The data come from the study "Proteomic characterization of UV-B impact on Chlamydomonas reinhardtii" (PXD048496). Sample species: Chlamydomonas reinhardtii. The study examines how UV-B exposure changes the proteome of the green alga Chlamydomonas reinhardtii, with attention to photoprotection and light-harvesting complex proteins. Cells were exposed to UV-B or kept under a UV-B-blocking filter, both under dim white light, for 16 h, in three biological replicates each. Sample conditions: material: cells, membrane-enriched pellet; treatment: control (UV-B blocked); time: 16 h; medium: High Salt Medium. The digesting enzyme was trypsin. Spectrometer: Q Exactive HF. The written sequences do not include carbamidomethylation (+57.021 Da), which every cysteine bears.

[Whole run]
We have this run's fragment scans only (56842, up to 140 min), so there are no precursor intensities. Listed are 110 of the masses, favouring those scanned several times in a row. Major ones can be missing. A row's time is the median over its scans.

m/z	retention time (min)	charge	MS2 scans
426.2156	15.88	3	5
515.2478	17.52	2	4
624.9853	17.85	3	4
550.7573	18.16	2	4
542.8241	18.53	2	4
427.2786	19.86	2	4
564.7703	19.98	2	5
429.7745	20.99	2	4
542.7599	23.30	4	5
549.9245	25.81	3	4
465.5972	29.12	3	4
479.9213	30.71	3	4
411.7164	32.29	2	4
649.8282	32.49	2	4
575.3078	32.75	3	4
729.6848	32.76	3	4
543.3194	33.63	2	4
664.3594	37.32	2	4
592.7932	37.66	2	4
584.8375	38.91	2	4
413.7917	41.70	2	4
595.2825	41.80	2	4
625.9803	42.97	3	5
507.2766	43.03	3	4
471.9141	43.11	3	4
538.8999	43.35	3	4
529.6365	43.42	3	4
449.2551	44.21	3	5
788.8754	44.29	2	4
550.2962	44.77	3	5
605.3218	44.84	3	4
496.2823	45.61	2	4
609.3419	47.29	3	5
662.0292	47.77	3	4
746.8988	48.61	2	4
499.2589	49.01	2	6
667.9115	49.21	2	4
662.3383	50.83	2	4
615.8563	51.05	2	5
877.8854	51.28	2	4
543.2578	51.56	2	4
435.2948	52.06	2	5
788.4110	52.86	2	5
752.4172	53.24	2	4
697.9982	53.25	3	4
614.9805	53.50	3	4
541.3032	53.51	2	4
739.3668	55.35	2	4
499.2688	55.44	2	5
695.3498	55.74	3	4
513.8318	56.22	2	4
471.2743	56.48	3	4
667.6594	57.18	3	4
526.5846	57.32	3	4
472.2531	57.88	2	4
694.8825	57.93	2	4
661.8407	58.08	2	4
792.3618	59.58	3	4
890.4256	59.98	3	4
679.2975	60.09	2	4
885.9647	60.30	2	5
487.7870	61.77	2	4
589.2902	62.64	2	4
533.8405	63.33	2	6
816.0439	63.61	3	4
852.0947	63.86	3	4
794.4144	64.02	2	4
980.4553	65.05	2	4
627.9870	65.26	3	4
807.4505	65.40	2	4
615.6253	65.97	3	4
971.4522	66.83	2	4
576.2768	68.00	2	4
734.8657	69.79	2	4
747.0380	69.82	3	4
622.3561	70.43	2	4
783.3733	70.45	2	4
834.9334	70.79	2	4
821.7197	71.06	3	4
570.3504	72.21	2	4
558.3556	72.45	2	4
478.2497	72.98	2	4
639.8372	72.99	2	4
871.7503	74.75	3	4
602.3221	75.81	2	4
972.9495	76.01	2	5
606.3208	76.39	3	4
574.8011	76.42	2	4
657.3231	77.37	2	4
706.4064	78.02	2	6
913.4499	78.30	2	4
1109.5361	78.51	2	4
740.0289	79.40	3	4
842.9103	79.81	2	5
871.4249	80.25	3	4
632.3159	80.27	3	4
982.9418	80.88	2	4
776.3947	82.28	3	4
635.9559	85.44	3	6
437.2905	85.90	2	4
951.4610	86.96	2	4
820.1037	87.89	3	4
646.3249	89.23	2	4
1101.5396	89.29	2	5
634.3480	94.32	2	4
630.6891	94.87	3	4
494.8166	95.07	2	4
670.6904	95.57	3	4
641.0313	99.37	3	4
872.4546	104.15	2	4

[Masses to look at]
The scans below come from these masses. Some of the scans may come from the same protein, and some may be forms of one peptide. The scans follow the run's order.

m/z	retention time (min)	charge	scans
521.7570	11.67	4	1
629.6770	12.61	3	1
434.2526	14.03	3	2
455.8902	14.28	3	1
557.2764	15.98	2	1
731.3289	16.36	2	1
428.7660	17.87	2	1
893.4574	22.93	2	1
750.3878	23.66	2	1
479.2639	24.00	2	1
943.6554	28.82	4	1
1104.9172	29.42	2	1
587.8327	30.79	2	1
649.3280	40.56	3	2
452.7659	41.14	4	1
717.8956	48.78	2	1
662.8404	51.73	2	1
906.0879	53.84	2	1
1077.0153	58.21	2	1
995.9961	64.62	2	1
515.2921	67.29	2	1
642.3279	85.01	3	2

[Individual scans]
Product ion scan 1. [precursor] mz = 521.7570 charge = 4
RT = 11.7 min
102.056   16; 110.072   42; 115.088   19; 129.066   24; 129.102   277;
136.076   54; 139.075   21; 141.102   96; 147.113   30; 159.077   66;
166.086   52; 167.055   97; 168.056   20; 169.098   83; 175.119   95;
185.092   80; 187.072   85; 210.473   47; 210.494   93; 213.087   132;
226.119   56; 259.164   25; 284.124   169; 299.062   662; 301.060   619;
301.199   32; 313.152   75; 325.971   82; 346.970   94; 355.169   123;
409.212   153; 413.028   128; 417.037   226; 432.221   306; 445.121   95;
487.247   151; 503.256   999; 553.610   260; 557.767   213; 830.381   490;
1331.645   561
Shortlist:
* APDAAGAAKAEQADADKAGAER: high
From: Uncharacterized protein (CHLRE_16g688800v5, A8JBA3)
What each peak is: 102.06 = immonium E, 141.10 = a2, 169.10 = b2, 175.12 = y1, 284.12 = b3, 409.21 = y8 2+, 432.22 = y4, 487.25 = y14 3+, 503.26 = y5, 553.61 = y17 3+

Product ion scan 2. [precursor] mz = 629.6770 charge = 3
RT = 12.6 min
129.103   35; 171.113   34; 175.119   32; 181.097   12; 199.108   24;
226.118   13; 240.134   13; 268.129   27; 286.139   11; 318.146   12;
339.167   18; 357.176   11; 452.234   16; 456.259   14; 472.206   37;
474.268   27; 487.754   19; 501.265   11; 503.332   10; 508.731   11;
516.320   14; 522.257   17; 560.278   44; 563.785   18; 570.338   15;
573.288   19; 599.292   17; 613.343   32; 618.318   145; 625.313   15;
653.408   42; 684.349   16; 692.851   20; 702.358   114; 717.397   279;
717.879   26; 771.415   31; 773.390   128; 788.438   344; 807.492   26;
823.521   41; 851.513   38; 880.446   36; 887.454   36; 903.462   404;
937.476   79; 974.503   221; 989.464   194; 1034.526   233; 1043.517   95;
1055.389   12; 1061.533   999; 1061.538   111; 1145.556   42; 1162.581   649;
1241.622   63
Shortlist:
* KVFKPQVASEAAANEAAR: high
From: Cytosolic endo-beta-N-acetylglucosaminidase TIM barrel domain-containing protein (CHLRE_13g582250v5, A0A2K3D0F9)
What each peak is: 175.12 = y1, 503.33 = b4, 560.28 = y5, 684.35 = y7-H2O, 692.85 = y14 2+, 702.36 = y7, 773.39 = y8, 989.46 = y10

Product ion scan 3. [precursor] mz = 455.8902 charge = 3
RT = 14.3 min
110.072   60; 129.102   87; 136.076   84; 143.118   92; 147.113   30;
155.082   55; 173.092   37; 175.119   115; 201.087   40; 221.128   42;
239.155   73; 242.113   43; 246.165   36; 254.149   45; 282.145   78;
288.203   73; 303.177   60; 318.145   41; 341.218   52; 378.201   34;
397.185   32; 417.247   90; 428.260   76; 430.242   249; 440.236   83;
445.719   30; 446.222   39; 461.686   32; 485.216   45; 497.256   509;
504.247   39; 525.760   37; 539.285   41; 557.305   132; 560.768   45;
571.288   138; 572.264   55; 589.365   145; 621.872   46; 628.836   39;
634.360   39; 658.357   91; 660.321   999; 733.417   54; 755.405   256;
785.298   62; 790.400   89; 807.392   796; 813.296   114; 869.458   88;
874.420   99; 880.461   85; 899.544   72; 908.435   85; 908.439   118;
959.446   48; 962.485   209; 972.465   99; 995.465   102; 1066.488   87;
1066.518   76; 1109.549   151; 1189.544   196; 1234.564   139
Shortlist:
* EAVASTFYGHAGR: very high
From: Aminotransferase class I/classII large domain-containing protein (CHLRE_17g734200v5, A8IW39)
What each peak is: 110.07 = immonium H, 136.08 = immonium Y, 173.09 = a2, 175.12 = y1, 201.09 = b2, 282.15 = b3-H2O, 303.18 = y3, 440.24 = y4, 445.72 = y8-H2O 2+, 497.26 = y5, 660.32 = y6, 807.39 = y7, 908.44 = y8, 995.47 = y9, 1066.52 = y10

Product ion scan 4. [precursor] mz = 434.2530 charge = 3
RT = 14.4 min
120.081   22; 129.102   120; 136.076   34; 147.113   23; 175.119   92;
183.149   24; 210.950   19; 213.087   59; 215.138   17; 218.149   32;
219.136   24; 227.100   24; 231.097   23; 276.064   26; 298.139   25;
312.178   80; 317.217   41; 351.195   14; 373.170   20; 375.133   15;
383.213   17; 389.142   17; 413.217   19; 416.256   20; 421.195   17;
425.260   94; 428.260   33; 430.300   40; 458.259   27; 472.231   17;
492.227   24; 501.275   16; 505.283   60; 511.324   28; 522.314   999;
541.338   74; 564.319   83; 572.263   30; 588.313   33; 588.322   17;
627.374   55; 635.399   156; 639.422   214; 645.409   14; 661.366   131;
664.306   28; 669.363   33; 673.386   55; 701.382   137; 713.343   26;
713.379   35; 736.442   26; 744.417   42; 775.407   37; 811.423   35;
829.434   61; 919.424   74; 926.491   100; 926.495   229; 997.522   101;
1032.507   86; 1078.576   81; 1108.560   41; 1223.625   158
Shortlist:
* LKSEVADQLVAK: high
From: Uncharacterized protein (CHLRE_02g087600v5, A0A2K3E133)
What each peak is: 129.10 = y1-H2O, 147.11 = y1, 218.15 = y2, 317.22 = y3, 430.30 = y4, 458.26 = b4, 541.34 = y5-NH3, 673.39 = y6, 744.42 = y7

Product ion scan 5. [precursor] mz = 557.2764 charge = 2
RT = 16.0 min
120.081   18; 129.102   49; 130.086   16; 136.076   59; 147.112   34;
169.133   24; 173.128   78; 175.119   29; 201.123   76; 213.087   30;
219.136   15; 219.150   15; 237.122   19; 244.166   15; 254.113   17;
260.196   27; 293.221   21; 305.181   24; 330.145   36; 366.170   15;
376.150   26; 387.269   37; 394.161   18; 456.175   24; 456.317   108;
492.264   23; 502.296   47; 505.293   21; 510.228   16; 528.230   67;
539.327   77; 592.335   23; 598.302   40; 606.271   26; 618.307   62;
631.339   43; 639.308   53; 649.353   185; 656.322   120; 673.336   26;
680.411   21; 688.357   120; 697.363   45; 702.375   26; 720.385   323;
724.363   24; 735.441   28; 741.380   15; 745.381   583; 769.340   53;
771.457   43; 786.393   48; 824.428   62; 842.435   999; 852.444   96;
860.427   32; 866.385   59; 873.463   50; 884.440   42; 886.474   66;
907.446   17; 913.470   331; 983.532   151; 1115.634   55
Shortlist:
* (ac)-STYAGSSLSAK: very high
From: Uncharacterized protein (CHLRE_16g688800v5, A8JBA3)
What each peak is: 129.10 = y1-H2O, 130.09 = y1-NH3, 136.08 = immonium Y, 147.11 = y1, 201.12 = y2-NH3, 213.09 = b2-H2O, 305.18 = y3, 366.17 = a3, 376.15 = b3-H2O, 394.16 = b3, 505.29 = y5, 592.34 = y6, 631.34 = y7-H2O, 649.35 = y7, 702.38 = y8-H2O, 720.39 = y8
Apparently also in the isolation window: KPDLSDPVLK, charge 2, m/z 556.32; its peaks: 260.20 = y2, 456.32 = y4, 656.32 = b6, 771.46 = y7, 852.44 = b8, 983.53 = y9

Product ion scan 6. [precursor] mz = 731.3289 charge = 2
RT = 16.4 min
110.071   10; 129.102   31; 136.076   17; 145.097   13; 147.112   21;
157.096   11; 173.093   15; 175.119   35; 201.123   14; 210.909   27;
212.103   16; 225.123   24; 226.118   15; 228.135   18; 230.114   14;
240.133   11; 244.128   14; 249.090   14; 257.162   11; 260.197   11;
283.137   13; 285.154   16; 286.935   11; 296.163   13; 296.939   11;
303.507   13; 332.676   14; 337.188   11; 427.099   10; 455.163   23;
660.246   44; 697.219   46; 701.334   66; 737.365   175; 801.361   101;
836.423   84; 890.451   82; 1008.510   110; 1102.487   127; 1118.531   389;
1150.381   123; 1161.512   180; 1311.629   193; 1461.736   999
Shortlist:
* TAQTCVYM(ox)ACLK: high
From: Uncharacterized protein (CHLRE_02g087600v5, A0A2K3E133)
What each peak is: 129.10 = y1-H2O, 136.08 = immonium Y, 145.10 = a2, 147.11 = y1, 173.09 = b2, 260.20 = y2, 283.14 = b3-H2O, 737.37 = y6-CH4SO, 801.36 = y6, 1161.51 = y9

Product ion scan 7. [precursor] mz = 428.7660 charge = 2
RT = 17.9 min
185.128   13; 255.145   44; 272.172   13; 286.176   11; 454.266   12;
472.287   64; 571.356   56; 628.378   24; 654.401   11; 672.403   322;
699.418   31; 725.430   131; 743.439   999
Shortlist:
* IATVSIPR: very high
From: non-specific serine/threonine protein kinase (CHLRE_04g226200v5, A0A2K3DUN0)
What each peak is: 185.13 = b2, 255.15 = y2-NH3, 272.17 = y2, 286.18 = b3, 454.27 = b5-H2O, 472.29 = y4, 571.36 = y5, 672.40 = y6, 725.43 = y7-H2O, 743.44 = y7

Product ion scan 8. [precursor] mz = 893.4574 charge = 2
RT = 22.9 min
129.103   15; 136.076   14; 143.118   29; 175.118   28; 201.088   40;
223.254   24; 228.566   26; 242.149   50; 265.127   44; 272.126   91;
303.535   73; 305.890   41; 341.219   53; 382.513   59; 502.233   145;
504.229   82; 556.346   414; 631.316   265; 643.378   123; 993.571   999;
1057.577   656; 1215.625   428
Shortlist:
* AVAEAEASPGM(ox)LSPAQIK: high
From: Uncharacterized protein (CHLRE_02g087600v5, A0A2K3E133)
What each peak is: 129.10 = y1-H2O, 143.12 = a2, 201.09 = internal AE, 242.15 = b3, 272.13 = internal AEA, 502.23 = internal PGM(ox)LS, 556.35 = y5, 643.38 = y6, 993.57 = y10-CH4SO, 1057.58 = y10, 1215.63 = y12

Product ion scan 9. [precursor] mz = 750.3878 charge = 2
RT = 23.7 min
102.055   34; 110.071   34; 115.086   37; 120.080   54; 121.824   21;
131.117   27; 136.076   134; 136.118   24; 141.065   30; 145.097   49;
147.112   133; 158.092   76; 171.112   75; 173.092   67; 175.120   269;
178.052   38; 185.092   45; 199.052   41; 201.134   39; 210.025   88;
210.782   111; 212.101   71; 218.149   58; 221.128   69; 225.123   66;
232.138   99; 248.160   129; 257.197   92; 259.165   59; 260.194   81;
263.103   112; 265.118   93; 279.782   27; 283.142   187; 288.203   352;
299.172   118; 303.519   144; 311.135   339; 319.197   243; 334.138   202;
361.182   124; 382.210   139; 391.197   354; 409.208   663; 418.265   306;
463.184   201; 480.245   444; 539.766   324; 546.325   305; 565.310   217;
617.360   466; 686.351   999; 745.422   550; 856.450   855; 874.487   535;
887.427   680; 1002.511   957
Shortlist:
* (pyro)-QLTTAEQQAQVATK: very high
From: Uncharacterized protein (CHLRE_07g341100v5, A0A2K3DKP4)
What each peak is: 102.06 = immonium E, 145.10 = internal TA-CO, 147.11 = y1, 171.11 = internal VA, 173.09 = internal TA, 225.12 = b2, 248.16 = y2, 299.17 = internal AQV, 319.20 = y3, 409.21 = b4-H2O, 418.27 = y4, 480.25 = b5-H2O, 546.33 = y5, 617.36 = y6, 745.42 = y7, 856.45 = y8-NH3, 1002.51 = y9

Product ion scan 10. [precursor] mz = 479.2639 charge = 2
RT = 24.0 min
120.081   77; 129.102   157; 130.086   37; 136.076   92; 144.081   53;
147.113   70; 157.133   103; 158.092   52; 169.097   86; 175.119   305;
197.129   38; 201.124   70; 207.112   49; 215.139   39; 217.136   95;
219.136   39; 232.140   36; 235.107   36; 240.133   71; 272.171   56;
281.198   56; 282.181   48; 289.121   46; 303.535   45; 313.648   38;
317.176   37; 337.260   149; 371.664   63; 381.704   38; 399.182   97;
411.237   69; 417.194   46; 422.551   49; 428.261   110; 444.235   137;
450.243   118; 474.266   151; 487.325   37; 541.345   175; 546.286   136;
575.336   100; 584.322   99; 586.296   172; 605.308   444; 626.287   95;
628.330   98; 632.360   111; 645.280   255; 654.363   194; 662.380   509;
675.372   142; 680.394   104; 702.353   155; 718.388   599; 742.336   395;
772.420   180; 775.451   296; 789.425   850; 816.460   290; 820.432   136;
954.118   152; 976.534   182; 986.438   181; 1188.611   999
Shortlist:
* APALMLEGR: very high
From: Protein kinase domain-containing protein (CHLRE_01g017750v5, A0A2K3E5X3)
What each peak is: 158.09 = y1-NH3, 169.10 = b2, 175.12 = y1, 232.14 = y2, 240.13 = b3, 282.18 = internal PAL, 474.27 = y4, 605.31 = y5, 718.39 = y6, 789.43 = y7
Apparently also in the isolation window: LMPDREQIAGFR, charge 3, m/z 478.25; its peaks: 450.24 = y4, 820.43 = y7, 976.53 = y8, 1188.61 = y10

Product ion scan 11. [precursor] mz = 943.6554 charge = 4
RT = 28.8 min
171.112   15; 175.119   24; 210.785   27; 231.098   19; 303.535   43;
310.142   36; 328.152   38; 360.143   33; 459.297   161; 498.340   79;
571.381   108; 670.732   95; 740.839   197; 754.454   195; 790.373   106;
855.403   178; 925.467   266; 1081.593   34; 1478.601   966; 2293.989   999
Shortlist:
* IGADGYREDDEAADPTEEEEVDEDDDHGGAAPIIR: low
From: Uncharacterized protein (CHLRE_02g087600v5, A0A2K3E133), if the peptide is right
What each peak is: 171.11 = b2, 175.12 = y1, 231.10 = internal TE, 310.14 = internal PTE-H2O, 328.15 = internal PTE, 498.34 = y4, 740.84 = y14 2+, 754.45 = y8, 790.37 = y15 2+, 1478.60 = b14, 2293.99 = y21

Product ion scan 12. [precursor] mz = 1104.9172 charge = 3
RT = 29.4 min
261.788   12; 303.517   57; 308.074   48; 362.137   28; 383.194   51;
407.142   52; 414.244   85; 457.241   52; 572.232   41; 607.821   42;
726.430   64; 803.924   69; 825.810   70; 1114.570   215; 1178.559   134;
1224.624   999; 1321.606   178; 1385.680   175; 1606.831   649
Shortlist:
* TAAAAAVGSGAAAKPAPAGITPGVEPAAGSDAAAVPAAR as its M+1 isotope: low
From: Protein kinase domain-containing protein (CHLRE_01g017750v5, A0A2K3E5X3), if the peptide is right
What each peak is: 383.19 = internal PGVE, 414.24 = y4, 457.24 = b6, 726.43 = y8, 803.92 = y18 2+, 1224.62 = y14, 1606.83 = y18

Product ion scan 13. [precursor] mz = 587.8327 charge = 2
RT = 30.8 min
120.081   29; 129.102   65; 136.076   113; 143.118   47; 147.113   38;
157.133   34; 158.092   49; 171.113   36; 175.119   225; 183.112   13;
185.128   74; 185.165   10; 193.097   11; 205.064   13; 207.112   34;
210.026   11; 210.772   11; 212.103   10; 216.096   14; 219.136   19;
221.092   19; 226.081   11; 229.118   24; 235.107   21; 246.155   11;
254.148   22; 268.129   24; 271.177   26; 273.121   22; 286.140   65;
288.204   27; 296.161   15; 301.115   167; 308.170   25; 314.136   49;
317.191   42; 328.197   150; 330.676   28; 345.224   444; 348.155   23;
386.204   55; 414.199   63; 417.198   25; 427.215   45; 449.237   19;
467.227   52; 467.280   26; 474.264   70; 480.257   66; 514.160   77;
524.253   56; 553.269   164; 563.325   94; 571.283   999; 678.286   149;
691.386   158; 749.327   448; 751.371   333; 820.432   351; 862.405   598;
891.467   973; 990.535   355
Shortlist:
* IAVAEQFVAAR: very high
From: Uncharacterized protein (CHLRE_08g362650v5, A0A2K3DGM1)
What each peak is: 120.08 = immonium F, 157.13 = a2, 158.09 = y1-NH3, 175.12 = y1, 185.13 = b2, 246.16 = y2, 317.19 = y3, 563.33 = y5, 691.39 = y6, 820.43 = y7, 891.47 = y8, 990.54 = y9

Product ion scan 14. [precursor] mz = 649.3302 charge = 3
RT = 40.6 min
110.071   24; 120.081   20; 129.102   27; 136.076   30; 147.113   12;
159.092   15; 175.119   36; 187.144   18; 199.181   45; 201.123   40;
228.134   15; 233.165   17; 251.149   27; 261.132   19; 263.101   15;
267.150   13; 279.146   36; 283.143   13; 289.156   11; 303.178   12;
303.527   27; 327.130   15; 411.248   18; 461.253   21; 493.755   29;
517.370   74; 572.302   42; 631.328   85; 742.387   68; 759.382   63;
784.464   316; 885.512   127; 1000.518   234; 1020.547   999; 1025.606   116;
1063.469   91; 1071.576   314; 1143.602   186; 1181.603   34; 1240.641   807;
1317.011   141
Shortlist:
* TVINYDPPSSLQGYVHR: high
From: RNA helicase (CHLRE_12g526850v5, A0A2K3D4J1)
What each peak is: 110.07 = immonium H, 136.08 = immonium Y, 175.12 = y1, 201.12 = b2, 279.15 = y4-NH3 2+, 411.25 = y3, 572.30 = y10 2+, 631.33 = y5, 759.38 = y6, 1143.60 = y10, 1240.64 = y11

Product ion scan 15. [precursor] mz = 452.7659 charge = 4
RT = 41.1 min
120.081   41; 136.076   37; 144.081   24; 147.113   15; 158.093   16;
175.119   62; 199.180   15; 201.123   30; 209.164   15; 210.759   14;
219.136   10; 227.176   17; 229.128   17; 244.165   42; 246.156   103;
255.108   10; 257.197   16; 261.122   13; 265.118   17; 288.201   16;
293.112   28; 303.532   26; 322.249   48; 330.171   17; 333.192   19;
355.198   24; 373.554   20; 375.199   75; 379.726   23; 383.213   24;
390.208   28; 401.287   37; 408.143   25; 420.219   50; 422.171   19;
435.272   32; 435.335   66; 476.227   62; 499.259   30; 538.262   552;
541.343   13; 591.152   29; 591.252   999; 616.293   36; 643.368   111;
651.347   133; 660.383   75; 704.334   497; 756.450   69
Shortlist:
* VVHVAHILLPLDQEPK: high
From: Peptidyl-prolyl cis-trans isomerase (CHLRE_07g350400v5, A0A2K3DL91)
What each peak is: 147.11 = y1, 244.17 = y2, 355.20 = y3-H2O, 435.27 = b4, 616.29 = y5, 643.37 = b6, 756.45 = b7
Apparently also in the isolation window: DRGFDLIYEAR, charge 3, m/z 452.23; its peaks: 175.12 = y1, 246.16 = y2, 375.20 = y3, 476.23 = b4, 538.26 = y4, 591.25 = b5, 651.35 = y5, 704.33 = b6

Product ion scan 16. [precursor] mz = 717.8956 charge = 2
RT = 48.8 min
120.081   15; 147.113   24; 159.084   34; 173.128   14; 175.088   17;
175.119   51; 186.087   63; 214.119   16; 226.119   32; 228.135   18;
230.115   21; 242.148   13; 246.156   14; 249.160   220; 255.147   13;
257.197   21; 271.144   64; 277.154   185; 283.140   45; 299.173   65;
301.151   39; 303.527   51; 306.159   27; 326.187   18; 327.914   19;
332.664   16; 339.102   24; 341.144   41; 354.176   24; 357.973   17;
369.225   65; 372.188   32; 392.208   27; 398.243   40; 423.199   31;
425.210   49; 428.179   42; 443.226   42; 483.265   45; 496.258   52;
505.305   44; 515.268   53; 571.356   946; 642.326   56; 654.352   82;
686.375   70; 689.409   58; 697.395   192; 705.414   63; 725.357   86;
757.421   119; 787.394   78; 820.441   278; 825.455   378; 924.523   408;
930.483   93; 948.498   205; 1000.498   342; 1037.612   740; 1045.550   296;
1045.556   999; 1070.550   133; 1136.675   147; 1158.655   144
Shortlist:
* YILPQDSILSSAK: very high
From: Uncharacterized protein (CHLRE_02g087600v5, A0A2K3E133)
What each peak is: 147.11 = y1, 249.16 = a2, 277.15 = b2, 341.14 = internal PQD, 428.18 = internal PQDS, 705.41 = y7, 820.44 = y8, 930.48 = b8, 948.50 = y9, 1045.55 = y10
Apparently also in the isolation window: AASAAAAAGTEYLNEADPSVLR, charge 3, m/z 716.69; its peaks: 175.12 = y1, 230.12 = b3, 301.15 = b4, 372.19 = b5, 443.23 = b6, 571.36 = y5, 757.42 = y7

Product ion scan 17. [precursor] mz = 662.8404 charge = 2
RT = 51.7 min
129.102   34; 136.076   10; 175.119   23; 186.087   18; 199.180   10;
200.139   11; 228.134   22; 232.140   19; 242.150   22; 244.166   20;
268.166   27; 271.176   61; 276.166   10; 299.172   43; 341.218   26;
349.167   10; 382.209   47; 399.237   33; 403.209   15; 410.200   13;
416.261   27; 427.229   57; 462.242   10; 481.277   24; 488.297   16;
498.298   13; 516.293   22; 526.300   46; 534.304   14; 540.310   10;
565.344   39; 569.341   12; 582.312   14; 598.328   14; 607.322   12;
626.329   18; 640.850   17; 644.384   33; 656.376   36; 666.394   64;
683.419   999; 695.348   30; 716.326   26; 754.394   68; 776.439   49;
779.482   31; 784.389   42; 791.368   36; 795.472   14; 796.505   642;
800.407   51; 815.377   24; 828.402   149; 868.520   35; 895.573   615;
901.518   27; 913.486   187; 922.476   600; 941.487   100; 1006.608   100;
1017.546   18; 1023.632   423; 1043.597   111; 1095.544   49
Shortlist: no peptide assigned

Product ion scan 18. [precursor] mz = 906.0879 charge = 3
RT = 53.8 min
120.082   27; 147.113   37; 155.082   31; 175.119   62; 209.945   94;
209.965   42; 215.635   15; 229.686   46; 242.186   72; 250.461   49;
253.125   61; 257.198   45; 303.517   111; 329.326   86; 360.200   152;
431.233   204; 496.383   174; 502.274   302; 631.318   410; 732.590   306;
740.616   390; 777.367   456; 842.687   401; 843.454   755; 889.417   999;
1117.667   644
Shortlist:
* IKLPTLLGDDEEDEEEEEEAAGGAR as its M+1 isotope: high
From: Cytosolic endo-beta-N-acetylglucosaminidase TIM barrel domain-containing protein (CHLRE_13g582250v5, A0A2K3D0F9)
What each peak is: 175.12 = y1, 242.19 = b2, 360.20 = y4, 431.23 = y5, 502.27 = y6, 631.32 = y7

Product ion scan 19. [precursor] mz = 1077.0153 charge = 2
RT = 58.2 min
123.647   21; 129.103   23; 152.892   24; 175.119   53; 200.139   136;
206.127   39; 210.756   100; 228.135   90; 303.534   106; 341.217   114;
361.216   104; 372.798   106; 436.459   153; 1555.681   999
Shortlist:
* NILQQTQYVNQCWDSVR as its M+1 isotope: high
From: FAS1 domain-containing protein (CHLRE_09g393450v5, A0A2K3DDB9)
What each peak is: 175.12 = y1, 200.14 = a2, 228.14 = b2, 341.22 = b3, 361.22 = y3, 1555.68 = y12

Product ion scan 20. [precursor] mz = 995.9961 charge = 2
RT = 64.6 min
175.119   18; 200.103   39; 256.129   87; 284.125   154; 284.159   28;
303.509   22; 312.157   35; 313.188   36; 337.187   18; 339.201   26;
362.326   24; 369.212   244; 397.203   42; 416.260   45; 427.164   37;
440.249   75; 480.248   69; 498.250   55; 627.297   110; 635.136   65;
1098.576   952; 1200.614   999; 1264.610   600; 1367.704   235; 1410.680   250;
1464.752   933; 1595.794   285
Shortlist:
* PADLTEVSTEALM(ox)AEIQR as its M+1 isotope: high
From: adenylate kinase (CHLRE_12g557600v5, A0A2K3D5Q3)
What each peak is: 175.12 = y1, 256.13 = a3, 284.13 = b3, 369.21 = a4, 397.20 = b4, 416.26 = y3, 480.25 = b5-H2O, 498.25 = b5, 627.30 = b6, 1200.61 = y11-CH4SO, 1264.61 = y11

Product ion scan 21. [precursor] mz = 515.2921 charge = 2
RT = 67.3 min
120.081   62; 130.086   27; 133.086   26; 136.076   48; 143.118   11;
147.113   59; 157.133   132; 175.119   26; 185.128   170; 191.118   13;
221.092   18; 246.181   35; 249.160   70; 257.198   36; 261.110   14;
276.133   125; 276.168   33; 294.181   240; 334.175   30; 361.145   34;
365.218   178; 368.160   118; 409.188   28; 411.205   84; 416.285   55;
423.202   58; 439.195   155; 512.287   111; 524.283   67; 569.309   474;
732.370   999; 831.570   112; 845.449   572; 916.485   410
Shortlist:
* IAIYGFAFK: very high
From: UDP-glucose 6-dehydrogenase (CHLRE_06g278185v5, A8J914)
What each peak is: 120.08 = immonium F, 130.09 = y1-NH3, 136.08 = immonium Y, 147.11 = y1, 157.13 = a2, 185.13 = b2, 221.09 = internal YG, 276.13 = internal GFA, 276.17 = y2-H2O, 294.18 = y2, 334.18 = internal IYG, 365.22 = y3, 368.16 = internal YGF, 423.20 = internal GFAF, 439.20 = internal YGFA, 512.29 = y4, 569.31 = y5, 732.37 = y6, 845.45 = y7, 916.49 = y8

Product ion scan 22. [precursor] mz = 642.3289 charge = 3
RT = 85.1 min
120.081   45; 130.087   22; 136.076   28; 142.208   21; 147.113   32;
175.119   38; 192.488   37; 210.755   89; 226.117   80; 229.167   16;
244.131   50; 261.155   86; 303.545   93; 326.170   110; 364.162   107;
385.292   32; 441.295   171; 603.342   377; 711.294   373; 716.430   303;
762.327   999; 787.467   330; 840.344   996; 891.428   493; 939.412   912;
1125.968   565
Shortlist:
* (fo)-ADRPQDEVAQAIASALNK: very low
From: adenylate kinase (CHLRE_12g557600v5, A0A2K3D5Q3), if the peptide is right
What each peak is: 130.09 = y1-NH3, 147.11 = y1, 226.12 = internal PQ, 244.13 = y2-NH3, 261.16 = y2, 603.34 = y6, 711.29 = b6, 716.43 = y7, 787.47 = y8, 840.34 = b7, 939.41 = b8

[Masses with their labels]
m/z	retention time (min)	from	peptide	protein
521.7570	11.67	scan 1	APDAAGAAKAEQADADKAGAER	Uncharacterized protein (A8JBA3)
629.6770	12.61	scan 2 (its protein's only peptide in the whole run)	KVFKPQVASEAAANEAAR	Cytosolic endo-beta-N-acetylglucosaminidase TIM barrel domain-containing protein (A0A2K3D0F9) (rests on one peptide)
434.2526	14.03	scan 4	LKSEVADQLVAK	Uncharacterized protein (A0A2K3E133)
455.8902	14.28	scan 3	EAVASTFYGHAGR	Aminotransferase class I/classII large domain-containing protein (A8IW39)
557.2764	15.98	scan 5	(ac)-STYAGSSLSAK	Uncharacterized protein (A8JBA3)
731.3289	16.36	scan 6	TAQTCVYM(ox)ACLK	Uncharacterized protein (A0A2K3E133)
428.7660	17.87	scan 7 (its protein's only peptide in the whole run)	IATVSIPR	non-specific serine/threonine protein kinase (A0A2K3DUN0) (rests on one peptide)
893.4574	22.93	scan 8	AVAEAEASPGM(ox)LSPAQIK	Uncharacterized protein (A0A2K3E133)
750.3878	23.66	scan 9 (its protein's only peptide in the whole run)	(pyro)-QLTTAEQQAQVATK	Uncharacterized protein (A0A2K3DKP4) (rests on one peptide)
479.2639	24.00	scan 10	APALMLEGR	Protein kinase domain-containing protein (A0A2K3E5X3)
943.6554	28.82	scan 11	IGADGYREDDEAADPTEEEEVDEDDDHGGAAPIIR (uncertain)	Uncharacterized protein (A0A2K3E133), if the peptide is right
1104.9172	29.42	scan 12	TAAAAAVGSGAAAKPAPAGITPGVEPAAGSDAAAVPAAR as its M+1 isotope (uncertain)	Protein kinase domain-containing protein (A0A2K3E5X3), if the peptide is right
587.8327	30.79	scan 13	IAVAEQFVAAR	Uncharacterized protein (A0A2K3DGM1)
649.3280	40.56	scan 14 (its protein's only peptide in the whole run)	TVINYDPPSSLQGYVHR	RNA helicase (A0A2K3D4J1) (rests on one peptide)
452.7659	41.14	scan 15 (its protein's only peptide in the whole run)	VVHVAHILLPLDQEPK	Peptidyl-prolyl cis-trans isomerase (A0A2K3DL91) (rests on one peptide)
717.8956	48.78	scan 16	YILPQDSILSSAK	Uncharacterized protein (A0A2K3E133)
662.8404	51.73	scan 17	unassigned	-
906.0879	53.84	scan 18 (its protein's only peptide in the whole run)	IKLPTLLGDDEEDEEEEEEAAGGAR as its M+1 isotope	Cytosolic endo-beta-N-acetylglucosaminidase TIM barrel domain-containing protein (A0A2K3D0F9) (rests on one peptide)
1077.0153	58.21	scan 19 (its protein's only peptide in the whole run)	NILQQTQYVNQCWDSVR as its M+1 isotope	FAS1 domain-containing protein (A0A2K3DDB9) (rests on one peptide)
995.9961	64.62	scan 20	PADLTEVSTEALM(ox)AEIQR as its M+1 isotope	adenylate kinase (A0A2K3D5Q3)
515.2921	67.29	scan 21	IAIYGFAFK	UDP-glucose 6-dehydrogenase (A8J914)
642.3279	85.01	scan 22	(fo)-ADRPQDEVAQAIASALNK (only a guess)	adenylate kinase (A0A2K3D5Q3), if the peptide is right

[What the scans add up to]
- Scans 1 and 5: 2 peptides of Uncharacterized protein (CHLRE_16g688800v5, A8JBA3). These scans cover residues 2-12 and 59-80 of its 193 residues.
- Scans 2 and 18: 2 peptides of Cytosolic endo-beta-N-acetylglucosaminidase TIM barrel domain-containing protein (CHLRE_13g582250v5, A0A2K3D0F9). These scans cover residues 51-68 and 990-1014 of its 1218 residues.
- Scans 4, 6, 8 and 16: 4 peptides of Uncharacterized protein (CHLRE_02g087600v5, A0A2K3E133). These scans cover residues 384-395, 653-664, 724-741 and 828-840 of its 1162 residues. Scan 11 may belong here too.